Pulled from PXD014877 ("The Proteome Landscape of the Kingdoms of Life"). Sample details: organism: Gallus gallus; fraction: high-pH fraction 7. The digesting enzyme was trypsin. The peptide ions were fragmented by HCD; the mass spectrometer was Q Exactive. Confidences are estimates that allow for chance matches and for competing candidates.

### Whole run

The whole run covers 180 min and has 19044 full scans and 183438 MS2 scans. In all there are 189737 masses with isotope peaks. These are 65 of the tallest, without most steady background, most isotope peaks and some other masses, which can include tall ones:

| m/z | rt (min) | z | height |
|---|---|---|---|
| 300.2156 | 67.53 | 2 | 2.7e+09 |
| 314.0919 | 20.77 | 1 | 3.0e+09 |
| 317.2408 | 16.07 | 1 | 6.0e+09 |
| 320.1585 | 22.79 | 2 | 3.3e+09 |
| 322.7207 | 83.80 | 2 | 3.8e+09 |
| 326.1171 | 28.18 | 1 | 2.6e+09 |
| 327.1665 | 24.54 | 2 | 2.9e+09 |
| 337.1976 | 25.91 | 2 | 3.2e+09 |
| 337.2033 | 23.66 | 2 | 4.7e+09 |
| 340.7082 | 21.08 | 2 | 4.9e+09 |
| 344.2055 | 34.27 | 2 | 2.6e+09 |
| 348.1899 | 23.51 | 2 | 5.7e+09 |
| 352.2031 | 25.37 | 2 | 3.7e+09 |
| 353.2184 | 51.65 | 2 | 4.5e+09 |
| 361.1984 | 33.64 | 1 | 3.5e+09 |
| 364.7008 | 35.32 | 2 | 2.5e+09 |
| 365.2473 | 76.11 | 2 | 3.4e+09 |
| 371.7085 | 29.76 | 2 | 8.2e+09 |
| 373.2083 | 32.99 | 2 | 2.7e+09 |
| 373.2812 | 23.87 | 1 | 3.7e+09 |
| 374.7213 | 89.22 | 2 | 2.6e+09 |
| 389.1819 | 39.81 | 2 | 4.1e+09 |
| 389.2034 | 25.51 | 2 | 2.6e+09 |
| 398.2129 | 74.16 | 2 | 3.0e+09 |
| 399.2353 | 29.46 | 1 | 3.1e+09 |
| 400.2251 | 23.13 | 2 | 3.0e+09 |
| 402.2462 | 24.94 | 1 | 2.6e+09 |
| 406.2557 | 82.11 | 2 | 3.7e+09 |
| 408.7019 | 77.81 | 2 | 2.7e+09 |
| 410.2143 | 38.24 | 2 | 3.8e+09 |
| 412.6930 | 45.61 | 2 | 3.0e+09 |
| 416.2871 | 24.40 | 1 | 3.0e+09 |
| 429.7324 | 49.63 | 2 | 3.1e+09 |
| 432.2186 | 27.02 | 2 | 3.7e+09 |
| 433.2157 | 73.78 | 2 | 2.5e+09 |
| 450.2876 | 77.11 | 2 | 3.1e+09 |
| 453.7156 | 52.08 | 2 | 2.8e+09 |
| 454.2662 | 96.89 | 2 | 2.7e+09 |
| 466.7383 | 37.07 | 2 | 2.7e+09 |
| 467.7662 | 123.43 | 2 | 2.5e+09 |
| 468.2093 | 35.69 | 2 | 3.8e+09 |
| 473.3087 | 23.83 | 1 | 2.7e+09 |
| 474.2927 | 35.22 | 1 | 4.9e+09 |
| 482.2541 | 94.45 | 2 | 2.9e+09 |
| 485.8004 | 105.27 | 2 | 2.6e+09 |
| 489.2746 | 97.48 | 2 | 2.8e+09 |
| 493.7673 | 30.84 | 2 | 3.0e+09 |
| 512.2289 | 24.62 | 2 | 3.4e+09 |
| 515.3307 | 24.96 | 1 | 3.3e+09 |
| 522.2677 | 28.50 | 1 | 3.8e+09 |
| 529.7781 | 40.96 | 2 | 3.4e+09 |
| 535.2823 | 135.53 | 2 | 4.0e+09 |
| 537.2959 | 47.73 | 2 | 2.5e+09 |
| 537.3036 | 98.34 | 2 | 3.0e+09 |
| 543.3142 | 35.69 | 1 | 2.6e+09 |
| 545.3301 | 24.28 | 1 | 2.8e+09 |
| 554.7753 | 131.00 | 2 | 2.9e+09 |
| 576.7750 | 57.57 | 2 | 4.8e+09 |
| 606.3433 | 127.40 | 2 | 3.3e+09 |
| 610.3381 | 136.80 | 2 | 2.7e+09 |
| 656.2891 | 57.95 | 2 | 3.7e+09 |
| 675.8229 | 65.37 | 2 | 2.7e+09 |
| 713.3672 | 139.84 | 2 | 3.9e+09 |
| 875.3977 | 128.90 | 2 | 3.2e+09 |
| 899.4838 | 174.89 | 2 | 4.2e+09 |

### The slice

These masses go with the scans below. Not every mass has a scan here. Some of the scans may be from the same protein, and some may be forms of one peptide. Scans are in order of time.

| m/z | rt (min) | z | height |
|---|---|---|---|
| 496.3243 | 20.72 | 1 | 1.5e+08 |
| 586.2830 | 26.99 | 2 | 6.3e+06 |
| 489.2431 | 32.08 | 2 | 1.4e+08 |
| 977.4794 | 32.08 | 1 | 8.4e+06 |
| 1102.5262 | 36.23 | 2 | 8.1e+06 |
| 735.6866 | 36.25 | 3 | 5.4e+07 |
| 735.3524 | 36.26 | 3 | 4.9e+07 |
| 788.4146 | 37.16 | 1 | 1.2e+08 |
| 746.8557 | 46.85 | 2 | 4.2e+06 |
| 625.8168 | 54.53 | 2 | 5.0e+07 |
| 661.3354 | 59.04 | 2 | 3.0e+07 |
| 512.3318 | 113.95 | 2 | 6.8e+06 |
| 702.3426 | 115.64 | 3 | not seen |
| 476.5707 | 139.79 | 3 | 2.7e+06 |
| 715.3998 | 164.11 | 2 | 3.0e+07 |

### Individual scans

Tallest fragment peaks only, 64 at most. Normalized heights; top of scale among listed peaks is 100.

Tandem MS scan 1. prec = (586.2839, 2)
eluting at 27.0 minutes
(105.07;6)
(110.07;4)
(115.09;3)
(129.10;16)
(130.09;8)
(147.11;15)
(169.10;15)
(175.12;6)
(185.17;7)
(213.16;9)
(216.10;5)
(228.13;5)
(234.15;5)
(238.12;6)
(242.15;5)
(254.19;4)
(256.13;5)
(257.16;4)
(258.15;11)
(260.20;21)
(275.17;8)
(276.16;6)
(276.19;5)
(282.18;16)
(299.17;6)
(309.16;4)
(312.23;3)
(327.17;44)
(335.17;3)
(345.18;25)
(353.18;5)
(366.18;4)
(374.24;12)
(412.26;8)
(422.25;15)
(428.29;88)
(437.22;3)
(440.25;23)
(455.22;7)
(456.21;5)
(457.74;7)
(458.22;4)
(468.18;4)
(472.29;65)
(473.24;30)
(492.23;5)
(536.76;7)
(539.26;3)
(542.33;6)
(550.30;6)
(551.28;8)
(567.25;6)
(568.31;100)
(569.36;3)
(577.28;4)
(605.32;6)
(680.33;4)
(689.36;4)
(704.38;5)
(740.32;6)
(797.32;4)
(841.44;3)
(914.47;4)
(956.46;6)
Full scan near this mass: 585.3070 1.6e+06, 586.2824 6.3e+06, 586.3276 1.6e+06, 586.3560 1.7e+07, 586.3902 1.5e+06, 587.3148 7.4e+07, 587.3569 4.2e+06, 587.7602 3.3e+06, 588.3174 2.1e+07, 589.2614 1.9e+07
Peak identities: 110.07 is immonium H | 129.10 is y1-H2O | 130.09 is y1-NH3 | 147.11 is y1 | 216.10 is b2 | 258.15 is y2-H2O | 276.16 is y2 | 468.18 is b4 | 492.23 is y4 | 539.26 is a5 | 567.25 is b5 | 577.28 is precursor-H2O++ | 605.32 is y5 | 680.33 is b6 | 704.38 is y6 | 841.44 is y7 | 956.46 is y8
Possible peptides:
1) SQDHVLSEEK (confidence 0.90)
From: Ubiquitin carboxyl-terminal hydrolase 40 (USP40, A0A8V0Y882)

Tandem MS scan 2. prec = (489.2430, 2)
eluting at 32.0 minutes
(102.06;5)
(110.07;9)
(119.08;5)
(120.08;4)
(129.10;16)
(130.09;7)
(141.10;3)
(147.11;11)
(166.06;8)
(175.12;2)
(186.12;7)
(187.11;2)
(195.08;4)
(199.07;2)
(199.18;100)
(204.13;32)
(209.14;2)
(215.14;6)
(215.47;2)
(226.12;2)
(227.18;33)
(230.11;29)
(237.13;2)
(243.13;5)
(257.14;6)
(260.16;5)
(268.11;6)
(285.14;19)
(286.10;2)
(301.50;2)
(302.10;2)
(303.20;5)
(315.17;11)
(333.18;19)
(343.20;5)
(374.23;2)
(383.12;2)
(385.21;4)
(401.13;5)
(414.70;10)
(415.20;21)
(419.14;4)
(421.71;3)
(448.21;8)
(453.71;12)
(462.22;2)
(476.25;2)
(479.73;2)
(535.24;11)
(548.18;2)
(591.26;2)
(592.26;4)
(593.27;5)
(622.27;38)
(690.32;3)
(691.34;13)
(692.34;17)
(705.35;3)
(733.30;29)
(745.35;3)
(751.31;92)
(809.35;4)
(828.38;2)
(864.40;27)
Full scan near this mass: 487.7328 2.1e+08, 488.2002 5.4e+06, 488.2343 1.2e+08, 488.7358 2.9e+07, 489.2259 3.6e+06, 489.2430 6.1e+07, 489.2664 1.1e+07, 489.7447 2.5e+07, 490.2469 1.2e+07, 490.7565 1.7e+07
Peak identities: 102.06 is immonium E | 129.10 is y1-H2O | 130.09 is y1-NH3 | 147.11 is y1 | 186.12 is y2-H2O | 187.11 is y2-NH3 | 199.18 is a2 | 204.13 is y2 | 215.14 is int. LE-CO | 227.18 is b2 | 243.13 is int. LE | 302.10 is int. DEG | 315.17 is y3-H2O | 333.18 is y3 | 419.14 is int. ESSD | 448.21 is y4 | 535.24 is y5 | 622.27 is y6 | 733.30 is y7-H2O | 751.31 is y7 | 864.40 is y8
Possible peptides:
1) LLESSDEGK (confidence 0.99)
From: Calpastatin (CAST, A0A8V0YLN2)

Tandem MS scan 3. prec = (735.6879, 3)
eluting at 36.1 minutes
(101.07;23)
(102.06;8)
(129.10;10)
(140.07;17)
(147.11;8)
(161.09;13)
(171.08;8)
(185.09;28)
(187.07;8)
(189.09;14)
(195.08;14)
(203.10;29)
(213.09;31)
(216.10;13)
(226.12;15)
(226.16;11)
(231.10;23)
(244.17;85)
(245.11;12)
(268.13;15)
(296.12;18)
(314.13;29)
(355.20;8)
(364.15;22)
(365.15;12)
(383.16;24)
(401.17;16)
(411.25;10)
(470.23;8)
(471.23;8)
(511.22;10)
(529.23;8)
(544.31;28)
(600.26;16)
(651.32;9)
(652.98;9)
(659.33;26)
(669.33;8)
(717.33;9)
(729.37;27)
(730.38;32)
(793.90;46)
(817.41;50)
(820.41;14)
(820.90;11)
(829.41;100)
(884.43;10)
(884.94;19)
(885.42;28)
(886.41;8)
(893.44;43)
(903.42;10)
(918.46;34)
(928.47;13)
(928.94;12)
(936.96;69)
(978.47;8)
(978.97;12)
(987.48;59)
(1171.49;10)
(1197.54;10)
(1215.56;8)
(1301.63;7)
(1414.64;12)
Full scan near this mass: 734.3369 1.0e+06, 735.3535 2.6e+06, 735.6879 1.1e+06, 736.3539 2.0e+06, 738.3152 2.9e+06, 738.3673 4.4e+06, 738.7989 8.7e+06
Peak identities: 101.07 is immonium Q | 102.06 is a1 | 129.10 is y1-H2O | 147.11 is y1 | 161.09 is int. TS-CO | 171.08 is int. TS-H2O | 185.09 is int. PS | 187.07 is int. AD | 189.09 is int. TS | 203.10 is a2 | 213.09 is b2-H2O | 216.10 is int. SQ | 226.12 is int. QP | 226.16 is y2-H2O | 231.10 is b2 | 244.17 is y2 | 314.13 is b3-H2O | 355.20 is y3-NH3 | 401.17 is b4-H2O | 529.23 is b5-H2O | 544.31 is y5 | 600.26 is b6-H2O | 651.32 is y13++ | 659.33 is y6 | 729.37 is y14++ | 730.38 is y7 | 793.90 is y15++ | 817.41 is y8 | 820.41 is y16-H2O++ | 820.90 is y16-NH3++ | 829.41 is y16++ | 884.43 is y17-H2O++ | 884.94 is y17-NH3++ | 893.44 is y17++ | 903.42 is b8 | 918.46 is y9 | 936.96 is y18++ | 978.47 is y19-H2O++ | 978.97 is y19-NH3++ | 987.48 is y19++ | 1197.54 is b11-H2O | 1215.56 is b11 | 1301.63 is y13
Possible peptides:
1) ETTSQAERPSQATSADTAQPK isolated at M+1 (confidence 0.99)
From: Calpastatin (CAST, A0A8V0YLN2)

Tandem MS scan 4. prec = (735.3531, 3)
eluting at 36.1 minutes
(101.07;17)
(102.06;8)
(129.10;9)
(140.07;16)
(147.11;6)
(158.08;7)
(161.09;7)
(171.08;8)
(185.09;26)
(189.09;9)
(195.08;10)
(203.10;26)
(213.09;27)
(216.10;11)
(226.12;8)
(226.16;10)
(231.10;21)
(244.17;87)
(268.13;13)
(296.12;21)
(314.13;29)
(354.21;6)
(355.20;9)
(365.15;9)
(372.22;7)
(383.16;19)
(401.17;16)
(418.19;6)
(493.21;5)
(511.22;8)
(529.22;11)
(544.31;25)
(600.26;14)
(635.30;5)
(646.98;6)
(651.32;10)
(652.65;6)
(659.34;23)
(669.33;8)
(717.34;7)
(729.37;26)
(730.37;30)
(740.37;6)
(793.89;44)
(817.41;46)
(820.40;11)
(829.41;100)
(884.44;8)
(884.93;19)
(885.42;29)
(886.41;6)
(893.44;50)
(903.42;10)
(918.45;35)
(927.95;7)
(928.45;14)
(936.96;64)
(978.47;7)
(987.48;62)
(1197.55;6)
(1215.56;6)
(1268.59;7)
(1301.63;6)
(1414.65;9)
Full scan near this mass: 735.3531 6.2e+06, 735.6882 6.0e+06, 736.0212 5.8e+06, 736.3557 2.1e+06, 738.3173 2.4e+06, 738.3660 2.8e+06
Peak identities: 101.07 is immonium Q | 102.06 is a1 | 129.10 is y1-H2O | 147.11 is y1 | 161.09 is int. TS-CO | 171.08 is int. TS-H2O | 185.09 is int. PS | 189.09 is int. TS | 203.10 is a2 | 213.09 is b2-H2O | 216.10 is int. SQ | 226.12 is int. QP | 226.16 is y2-H2O | 231.10 is b2 | 244.17 is y2 | 314.13 is b3-H2O | 354.21 is y3-H2O | 355.20 is y3-NH3 | 372.22 is y3 | 401.17 is b4-H2O | 418.19 is int. TTSQ | 529.22 is b5-H2O | 544.31 is y5 | 600.26 is b6-H2O | 635.30 is b12-NH3++ | 651.32 is y13++ | 659.34 is y6 | 729.37 is y14++ | 730.37 is y7 | 793.89 is y15++ | 817.41 is y8 | 820.40 is y16-H2O++ | 829.41 is y16++ | 884.44 is y17-H2O++ | 884.93 is y17-NH3++ | 893.44 is y17++ | 903.42 is b8 | 918.45 is y9 | 927.95 is y18-H2O++ | 928.45 is y18-NH3++ | 936.96 is y18++ | 978.47 is y19-H2O++ | 987.48 is y19++ | 1197.55 is b11-H2O | 1215.56 is b11 | 1268.59 is b12-H2O | 1301.63 is y13
Possible peptides:
1) ETTSQAERPSQATSADTAQPK (confidence 0.99)
From: Calpastatin (CAST, A0A8V0YLN2)

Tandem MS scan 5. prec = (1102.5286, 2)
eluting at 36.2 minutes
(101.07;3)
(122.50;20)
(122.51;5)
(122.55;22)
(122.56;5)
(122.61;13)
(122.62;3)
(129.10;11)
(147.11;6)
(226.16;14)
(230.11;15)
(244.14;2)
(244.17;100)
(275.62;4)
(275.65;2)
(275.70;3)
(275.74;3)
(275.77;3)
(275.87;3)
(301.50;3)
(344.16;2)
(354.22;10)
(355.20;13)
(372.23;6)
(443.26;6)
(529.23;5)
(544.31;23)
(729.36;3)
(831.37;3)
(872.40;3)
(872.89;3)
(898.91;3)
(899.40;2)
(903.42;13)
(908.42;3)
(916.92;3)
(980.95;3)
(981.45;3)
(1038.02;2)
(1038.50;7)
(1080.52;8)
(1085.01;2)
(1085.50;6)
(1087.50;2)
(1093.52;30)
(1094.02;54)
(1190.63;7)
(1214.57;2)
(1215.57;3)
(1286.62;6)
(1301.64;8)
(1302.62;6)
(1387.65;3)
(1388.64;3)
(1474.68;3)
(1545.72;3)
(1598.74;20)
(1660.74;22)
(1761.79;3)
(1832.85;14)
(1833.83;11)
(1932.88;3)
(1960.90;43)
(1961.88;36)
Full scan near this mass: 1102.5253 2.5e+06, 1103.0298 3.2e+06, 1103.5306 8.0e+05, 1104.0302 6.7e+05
Same neutral mass as scan 4, in a different charge state and at about the same time. Shared peaks include that scan's b8, b11, y1, y2, y3, y5 and y13.
Peak identities: 101.07 is immonium Q | 129.10 is y1-H2O | 147.11 is y1 | 226.16 is y2-H2O | 244.17 is y2 | 354.22 is y3-H2O | 355.20 is y3-NH3 | 372.23 is y3 | 443.26 is y4 | 529.23 is b5-H2O | 544.31 is y5 | 872.40 is b17-H2O++ | 872.89 is b17-NH3++ | 903.42 is b8 | 916.92 is b18++ | 980.95 is b19++ | 981.45 is b19++ isotope | 1038.02 is y20++ | 1087.50 is b10 | 1093.52 is precursor-H2O++ | 1094.02 is precursor-NH3++ | 1215.57 is b11 | 1301.64 is y13 | 1387.65 is b13 | 1474.68 is b14 | 1545.72 is b15 | 1660.74 is b16 | 1761.79 is b17 | 1832.85 is b18 | 1960.90 is b19
Possible peptides:
1) ETTSQAERPSQATSADTAQPK (confidence 0.99)
From: Calpastatin (CAST, A0A8V0YLN2)

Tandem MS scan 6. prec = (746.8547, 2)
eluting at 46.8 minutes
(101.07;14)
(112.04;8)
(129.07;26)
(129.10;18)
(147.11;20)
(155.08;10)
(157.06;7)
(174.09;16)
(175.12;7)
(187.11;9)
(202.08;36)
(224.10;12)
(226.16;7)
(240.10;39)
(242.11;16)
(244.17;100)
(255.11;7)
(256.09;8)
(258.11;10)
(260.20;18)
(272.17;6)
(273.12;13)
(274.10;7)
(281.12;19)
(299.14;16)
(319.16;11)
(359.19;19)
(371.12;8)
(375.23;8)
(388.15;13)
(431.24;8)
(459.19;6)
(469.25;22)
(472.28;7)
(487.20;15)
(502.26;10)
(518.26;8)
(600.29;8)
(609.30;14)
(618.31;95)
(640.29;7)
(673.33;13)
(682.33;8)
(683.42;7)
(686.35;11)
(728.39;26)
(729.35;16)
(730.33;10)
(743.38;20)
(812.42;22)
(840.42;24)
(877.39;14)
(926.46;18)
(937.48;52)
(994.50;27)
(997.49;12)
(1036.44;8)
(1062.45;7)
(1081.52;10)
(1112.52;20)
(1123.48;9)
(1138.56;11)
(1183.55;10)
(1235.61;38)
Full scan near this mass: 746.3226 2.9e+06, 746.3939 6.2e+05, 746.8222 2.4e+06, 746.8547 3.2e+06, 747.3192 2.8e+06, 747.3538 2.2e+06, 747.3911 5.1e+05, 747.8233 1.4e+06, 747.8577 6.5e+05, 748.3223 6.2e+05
Peak identities: 101.07 is immonium Q | 129.10 is y1-H2O | 147.11 is y1 | 202.08 is int. GSG | 224.10 is int. PGS-H2O | 240.10 is b2-H2O | 242.11 is int. PGS | 258.11 is b2 | 299.14 is int. PGSG | 319.16 is y3 | 518.26 is y5 | 609.30 is y14-H2O++ | 618.31 is y14++ | 673.33 is y15-H2O++ | 682.33 is y15++ | 686.35 is y7 | 743.38 is y8 | 840.42 is y9 | 937.48 is y10 | 994.50 is y11 | 1081.52 is y12 | 1138.56 is y13 | 1235.61 is y14
Possible peptides:
1) (ac)-SQPGSGPPGPAAQGDK (confidence 0.99)
From: Calpastatin (CAST, A0A8V0YLN2)

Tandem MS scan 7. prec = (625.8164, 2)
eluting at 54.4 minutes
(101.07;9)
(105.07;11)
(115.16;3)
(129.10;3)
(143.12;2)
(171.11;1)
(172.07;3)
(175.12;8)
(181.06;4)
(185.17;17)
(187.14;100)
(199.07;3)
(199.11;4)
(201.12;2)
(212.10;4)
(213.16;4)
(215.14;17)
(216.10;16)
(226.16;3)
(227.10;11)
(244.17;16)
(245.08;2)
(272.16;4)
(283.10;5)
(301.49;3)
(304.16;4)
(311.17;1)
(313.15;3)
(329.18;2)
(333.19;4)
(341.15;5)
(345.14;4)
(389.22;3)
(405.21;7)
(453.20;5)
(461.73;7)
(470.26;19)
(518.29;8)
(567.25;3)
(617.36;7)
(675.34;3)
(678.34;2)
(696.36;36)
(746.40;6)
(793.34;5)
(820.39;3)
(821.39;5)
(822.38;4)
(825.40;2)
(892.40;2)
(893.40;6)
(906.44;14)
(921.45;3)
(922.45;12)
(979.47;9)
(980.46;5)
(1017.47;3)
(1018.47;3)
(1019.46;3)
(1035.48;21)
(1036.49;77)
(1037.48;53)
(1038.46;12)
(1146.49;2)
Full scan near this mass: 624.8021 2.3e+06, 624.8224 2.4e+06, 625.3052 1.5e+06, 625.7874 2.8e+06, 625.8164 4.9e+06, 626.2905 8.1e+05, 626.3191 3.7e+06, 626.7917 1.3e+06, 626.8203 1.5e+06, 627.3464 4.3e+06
Peak identities: 129.10 is y1-H2O | 143.12 is int. IG-CO | 171.11 is int. IG | 187.14 is a2 | 199.11 is int. PE-CO | 212.10 is int. GGP | 215.14 is b2 | 226.16 is y2-H2O | 227.10 is int. PE | 244.17 is y2 | 272.16 is b3 | 311.17 is b4-H2O | 329.18 is b4 | 341.15 is int. GGPE | 453.20 is int. PEPE | 461.73 is y8++ | 470.26 is y4 | 678.34 is y6-H2O | 696.36 is y6 | 825.40 is y7 | 922.45 is y8 | 979.47 is y9 | 1036.49 is y10
Possible peptides:
1) TIGGPEPEPEPK (confidence 0.99)
From: Calpastatin (CAST, A0A8V0YLN2)

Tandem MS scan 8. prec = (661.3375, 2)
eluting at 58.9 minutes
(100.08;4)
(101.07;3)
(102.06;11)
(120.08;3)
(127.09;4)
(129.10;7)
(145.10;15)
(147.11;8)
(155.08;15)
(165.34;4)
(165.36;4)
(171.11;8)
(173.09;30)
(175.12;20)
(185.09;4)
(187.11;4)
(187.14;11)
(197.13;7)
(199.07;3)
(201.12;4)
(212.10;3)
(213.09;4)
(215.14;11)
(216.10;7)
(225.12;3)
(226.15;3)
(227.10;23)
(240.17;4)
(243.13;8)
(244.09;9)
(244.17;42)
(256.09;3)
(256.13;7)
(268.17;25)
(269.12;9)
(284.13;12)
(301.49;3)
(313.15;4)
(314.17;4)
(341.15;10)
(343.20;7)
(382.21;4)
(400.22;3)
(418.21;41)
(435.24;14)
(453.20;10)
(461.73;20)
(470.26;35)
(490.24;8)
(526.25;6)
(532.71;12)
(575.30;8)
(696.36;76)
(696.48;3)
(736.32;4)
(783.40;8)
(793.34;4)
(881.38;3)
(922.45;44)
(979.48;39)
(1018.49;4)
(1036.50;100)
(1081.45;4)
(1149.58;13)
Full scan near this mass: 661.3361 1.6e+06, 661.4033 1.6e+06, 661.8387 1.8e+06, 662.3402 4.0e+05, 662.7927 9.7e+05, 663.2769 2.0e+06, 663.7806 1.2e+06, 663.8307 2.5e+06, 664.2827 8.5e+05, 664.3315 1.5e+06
Compared with scan 7, the neutral mass is about 71.04 Da heavier. The peaks in common include scan 7's y2, y4, y6, y8, y8++, y9 and y10. Moved by the same mass: scan 7's b3 to 343.20 (b4 here), b4 to 400.22 (b5 here).
Peak identities: 102.06 is immonium E | 129.10 is y1-H2O | 145.10 is a2 | 147.11 is y1 | 155.08 is b2-H2O | 171.11 is int. IG | 173.09 is b2 | 187.14 is int. TI-CO | 197.13 is int. TI-H2O | 212.10 is int. GGP | 215.14 is int. TI | 226.15 is y2-H2O | 227.10 is int. PE | 244.17 is y2 | 268.17 is b3-H2O | 284.13 is int. GPE | 341.15 is int. GGPE | 343.20 is b4 | 382.21 is b5-H2O | 400.22 is b5 | 453.20 is int. PEPE | 461.73 is y8++ | 470.26 is y4 | 490.24 is y9++ | 575.30 is y11++ | 696.36 is y6 | 922.45 is y8 | 979.48 is y9 | 1018.49 is y10-H2O | 1036.50 is y10 | 1149.58 is y11
Possible peptides:
1) ATIGGPEPEPEPK (confidence 0.99)
From: Calpastatin (CAST, A0A8V0YLN2)

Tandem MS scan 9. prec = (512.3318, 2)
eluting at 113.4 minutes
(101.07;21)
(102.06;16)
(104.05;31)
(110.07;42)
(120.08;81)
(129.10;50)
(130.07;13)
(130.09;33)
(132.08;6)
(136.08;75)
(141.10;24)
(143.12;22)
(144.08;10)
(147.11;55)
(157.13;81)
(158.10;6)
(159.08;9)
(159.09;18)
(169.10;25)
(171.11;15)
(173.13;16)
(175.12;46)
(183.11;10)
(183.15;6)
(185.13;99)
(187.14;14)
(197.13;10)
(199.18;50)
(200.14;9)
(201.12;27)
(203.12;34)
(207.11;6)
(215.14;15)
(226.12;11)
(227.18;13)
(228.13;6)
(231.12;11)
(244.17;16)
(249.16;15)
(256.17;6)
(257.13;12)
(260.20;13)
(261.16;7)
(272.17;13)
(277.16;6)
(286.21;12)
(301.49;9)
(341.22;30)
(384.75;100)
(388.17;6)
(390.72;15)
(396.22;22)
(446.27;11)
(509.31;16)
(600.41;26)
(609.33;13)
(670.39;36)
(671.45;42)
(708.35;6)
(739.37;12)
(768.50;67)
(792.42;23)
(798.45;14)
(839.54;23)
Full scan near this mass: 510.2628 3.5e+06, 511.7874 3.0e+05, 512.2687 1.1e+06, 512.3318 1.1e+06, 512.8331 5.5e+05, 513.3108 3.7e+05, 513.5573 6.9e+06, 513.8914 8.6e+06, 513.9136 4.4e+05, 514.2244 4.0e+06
Peak identities: 129.10 is y1-H2O | 130.09 is y1-NH3 | 147.11 is y1 | 157.13 is a2 | 185.13 is b2 | 226.12 is int. PAG | 228.13 is int. GGI | 256.17 is b3 | 260.20 is y2 | 341.22 is int. GGII | 384.75 is y8++ | 396.22 is int. PAGGI | 509.31 is int. PAGGII | 600.41 is y6 | 671.45 is y7 | 768.50 is y8 | 839.54 is y9
Possible peptides:
1) ALAPAGGIILK (confidence 0.99)
From: Ubiquitin carboxyl-terminal hydrolase 40 (USP40, A0A8V0Y882)

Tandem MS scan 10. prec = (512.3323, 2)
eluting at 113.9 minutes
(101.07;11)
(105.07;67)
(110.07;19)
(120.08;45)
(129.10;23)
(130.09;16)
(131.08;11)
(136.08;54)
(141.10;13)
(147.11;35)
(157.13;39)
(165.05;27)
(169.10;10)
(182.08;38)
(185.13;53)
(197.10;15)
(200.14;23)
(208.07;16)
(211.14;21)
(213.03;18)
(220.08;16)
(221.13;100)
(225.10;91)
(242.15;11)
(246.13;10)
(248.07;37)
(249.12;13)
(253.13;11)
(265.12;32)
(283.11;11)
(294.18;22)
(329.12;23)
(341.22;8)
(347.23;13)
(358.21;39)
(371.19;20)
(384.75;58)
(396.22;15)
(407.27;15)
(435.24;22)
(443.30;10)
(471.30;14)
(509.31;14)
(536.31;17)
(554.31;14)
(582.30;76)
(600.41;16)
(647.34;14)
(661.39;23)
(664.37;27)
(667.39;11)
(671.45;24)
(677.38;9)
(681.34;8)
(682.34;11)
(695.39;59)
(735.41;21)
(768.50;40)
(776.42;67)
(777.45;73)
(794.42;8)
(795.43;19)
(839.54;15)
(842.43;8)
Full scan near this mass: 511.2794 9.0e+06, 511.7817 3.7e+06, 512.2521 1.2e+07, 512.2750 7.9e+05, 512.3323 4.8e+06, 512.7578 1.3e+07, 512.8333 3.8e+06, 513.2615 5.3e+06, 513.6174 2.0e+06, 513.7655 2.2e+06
The same precursor as scan 9. Shared peaks include scan 9's b2, y1, y6, y7, y8, y8++ and y9.
Peak identities: 129.10 is y1-H2O | 130.09 is y1-NH3 | 147.11 is y1 | 157.13 is a2 | 185.13 is b2 | 384.75 is y8++ | 600.41 is y6 | 671.45 is y7 | 768.50 is y8 | 839.54 is y9
Possible peptides:
1) ALAPAGGIILK (confidence 0.99)
From: Ubiquitin carboxyl-terminal hydrolase 40 (USP40, A0A8V0Y882)

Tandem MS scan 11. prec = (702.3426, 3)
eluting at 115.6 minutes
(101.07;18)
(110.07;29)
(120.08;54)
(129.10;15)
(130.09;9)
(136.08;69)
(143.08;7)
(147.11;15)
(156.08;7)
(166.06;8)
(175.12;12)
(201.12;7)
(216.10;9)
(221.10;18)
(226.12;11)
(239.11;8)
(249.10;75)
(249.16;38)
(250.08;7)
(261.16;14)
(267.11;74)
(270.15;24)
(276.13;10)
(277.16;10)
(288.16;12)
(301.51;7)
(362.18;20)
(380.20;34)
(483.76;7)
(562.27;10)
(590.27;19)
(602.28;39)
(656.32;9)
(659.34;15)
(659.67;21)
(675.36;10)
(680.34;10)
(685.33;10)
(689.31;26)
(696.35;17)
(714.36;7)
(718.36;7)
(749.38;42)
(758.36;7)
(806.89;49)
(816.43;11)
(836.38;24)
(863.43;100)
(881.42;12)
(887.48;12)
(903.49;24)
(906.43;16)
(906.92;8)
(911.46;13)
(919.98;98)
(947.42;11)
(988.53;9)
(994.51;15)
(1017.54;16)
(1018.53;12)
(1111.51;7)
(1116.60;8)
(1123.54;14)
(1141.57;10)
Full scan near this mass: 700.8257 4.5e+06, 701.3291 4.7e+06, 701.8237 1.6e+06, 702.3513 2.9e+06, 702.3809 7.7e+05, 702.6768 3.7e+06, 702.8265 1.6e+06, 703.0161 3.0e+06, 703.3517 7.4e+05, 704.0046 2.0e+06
Peak identities: 101.07 is immonium Q | 110.07 is immonium H | 120.08 is immonium F | 129.10 is y1-H2O | 130.09 is y1-NH3 | 136.08 is immonium Y | 147.11 is y1 | 249.16 is a2 | 261.16 is y2 | 277.16 is b2 | 602.28 is y5 | 656.32 is b5 | 689.31 is y6 | 696.35 is precursor-H2O+++ | 836.38 is y7 | 881.42 is b7 | 906.43 is y15-NH3++ | 947.42 is y8-NH3 | 994.51 is b8 | 1111.51 is y9 | 1141.57 is b9
Possible peptides:
1) YLQNHPQIFQFSPDENK (confidence 0.99)
From: Ubiquitin carboxyl-terminal hydrolase 40 (USP40, A0A8V0Y882)

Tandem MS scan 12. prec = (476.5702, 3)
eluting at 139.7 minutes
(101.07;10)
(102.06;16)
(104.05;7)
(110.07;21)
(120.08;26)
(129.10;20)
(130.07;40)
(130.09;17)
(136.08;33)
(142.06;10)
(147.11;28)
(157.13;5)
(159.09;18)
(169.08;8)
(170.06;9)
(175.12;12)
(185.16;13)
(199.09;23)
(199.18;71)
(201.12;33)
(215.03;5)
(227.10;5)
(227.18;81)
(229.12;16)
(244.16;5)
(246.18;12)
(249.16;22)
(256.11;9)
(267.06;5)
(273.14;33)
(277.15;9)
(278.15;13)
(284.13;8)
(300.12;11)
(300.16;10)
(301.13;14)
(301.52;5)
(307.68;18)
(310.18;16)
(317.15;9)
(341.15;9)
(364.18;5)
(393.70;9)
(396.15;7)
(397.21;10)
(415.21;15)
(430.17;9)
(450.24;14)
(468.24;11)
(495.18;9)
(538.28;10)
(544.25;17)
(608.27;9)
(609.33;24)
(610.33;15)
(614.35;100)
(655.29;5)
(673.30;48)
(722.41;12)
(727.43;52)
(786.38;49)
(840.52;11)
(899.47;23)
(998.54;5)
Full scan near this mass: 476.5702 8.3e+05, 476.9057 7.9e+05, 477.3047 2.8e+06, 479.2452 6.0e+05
Peak identities: 102.06 is immonium E | 104.05 is immonium M | 110.07 is immonium H | 129.10 is y1-H2O | 130.09 is y1-NH3 | 147.11 is y1 | 159.09 is immonium W | 273.14 is a2 | 278.15 is y2 | 301.13 is b2 | 393.70 is y6++ | 396.15 is int. EEH | 415.21 is y3 | 430.17 is b3 | 450.24 is y7++ | 544.25 is y4 | 655.29 is y5-H2O | 673.30 is y5 | 786.38 is y6 | 899.47 is y7 | 998.54 is y8
Possible peptides:
1) NWEVLLEEHMK (confidence 0.99)
From: Ubiquitin carboxyl-terminal hydrolase 40 (USP40, A0A8V0Y882)

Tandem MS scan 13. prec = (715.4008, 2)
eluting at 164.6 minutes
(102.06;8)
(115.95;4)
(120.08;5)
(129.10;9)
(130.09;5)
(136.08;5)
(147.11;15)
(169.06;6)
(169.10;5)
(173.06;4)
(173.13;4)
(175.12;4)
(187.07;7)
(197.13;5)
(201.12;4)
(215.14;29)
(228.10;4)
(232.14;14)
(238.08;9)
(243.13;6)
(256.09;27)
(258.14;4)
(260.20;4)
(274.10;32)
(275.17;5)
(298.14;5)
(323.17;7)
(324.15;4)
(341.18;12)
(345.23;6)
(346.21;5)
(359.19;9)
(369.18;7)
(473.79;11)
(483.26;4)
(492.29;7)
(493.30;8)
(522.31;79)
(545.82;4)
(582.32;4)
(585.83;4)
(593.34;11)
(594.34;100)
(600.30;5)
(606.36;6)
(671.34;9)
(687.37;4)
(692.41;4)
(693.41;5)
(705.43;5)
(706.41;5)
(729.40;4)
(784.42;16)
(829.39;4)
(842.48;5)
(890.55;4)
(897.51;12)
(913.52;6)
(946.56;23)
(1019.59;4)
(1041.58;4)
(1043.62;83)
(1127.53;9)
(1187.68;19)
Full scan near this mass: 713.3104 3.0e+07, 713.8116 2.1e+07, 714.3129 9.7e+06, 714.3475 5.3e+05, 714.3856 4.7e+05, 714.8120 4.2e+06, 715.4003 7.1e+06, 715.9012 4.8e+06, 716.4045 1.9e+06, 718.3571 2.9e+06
Peak identities: 102.06 is a1 | 129.10 is y1-H2O | 130.09 is y1-NH3 | 136.08 is immonium Y | 147.11 is y1 | 169.06 is b2-H2O | 173.13 is int. SL-CO | 187.07 is b2 | 201.12 is int. SL | 256.09 is b3-H2O | 258.14 is int. GSL | 260.20 is y2 | 274.10 is b3 | 324.15 is int. PPE | 369.18 is b4-H2O | 473.79 is y8++ | 522.31 is y9++ | 600.30 is int. PPEYL | 671.34 is int. PPEYLA | 687.37 is int. PEYLAL | 946.56 is y8 | 1043.62 is y9
Possible peptides:
1) EGSLPPEYLALLK (confidence 0.99)
From: Calpastatin (CAST, A0A8V0YLN2)

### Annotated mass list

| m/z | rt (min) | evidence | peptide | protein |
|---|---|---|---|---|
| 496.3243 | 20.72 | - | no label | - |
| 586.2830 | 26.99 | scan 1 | SQDHVLSEEK | USP40 |
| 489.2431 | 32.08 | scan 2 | LLESSDEGK | CAST |
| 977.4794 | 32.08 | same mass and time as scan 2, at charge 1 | LLESSDEGK | CAST |
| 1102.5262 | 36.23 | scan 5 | ETTSQAERPSQATSADTAQPK | CAST |
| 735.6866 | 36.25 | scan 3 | ETTSQAERPSQATSADTAQPK isolated at M+1 | CAST |
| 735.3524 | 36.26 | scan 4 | ETTSQAERPSQATSADTAQPK | CAST |
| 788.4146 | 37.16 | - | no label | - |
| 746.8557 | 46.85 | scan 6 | (ac)-SQPGSGPPGPAAQGDK | CAST |
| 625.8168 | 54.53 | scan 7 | TIGGPEPEPEPK | CAST |
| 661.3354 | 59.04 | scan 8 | ATIGGPEPEPEPK | CAST |
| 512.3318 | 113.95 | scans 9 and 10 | ALAPAGGIILK | USP40 |
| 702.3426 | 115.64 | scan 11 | YLQNHPQIFQFSPDENK | USP40 |
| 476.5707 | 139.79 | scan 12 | NWEVLLEEHMK | USP40 |
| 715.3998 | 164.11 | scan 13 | EGSLPPEYLALLK | CAST |

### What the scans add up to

- Scans 1, 9, 10, 11 and 12: 4 peptides of Ubiquitin carboxyl-terminal hydrolase 40 (USP40, A0A8V0Y882). These scans cover residues 413-429, 709-719, 729-739 and 1235-1244 of its 1264 residues.
- Scans 2, 3, 4, 5, 6, 7, 8 and 13: 6 peptides of Calpastatin (CAST, A0A8V0YLN2). These scans cover residues 2-17, 111-131, 211-223, 315-327 and 650-658 of its 745 residues.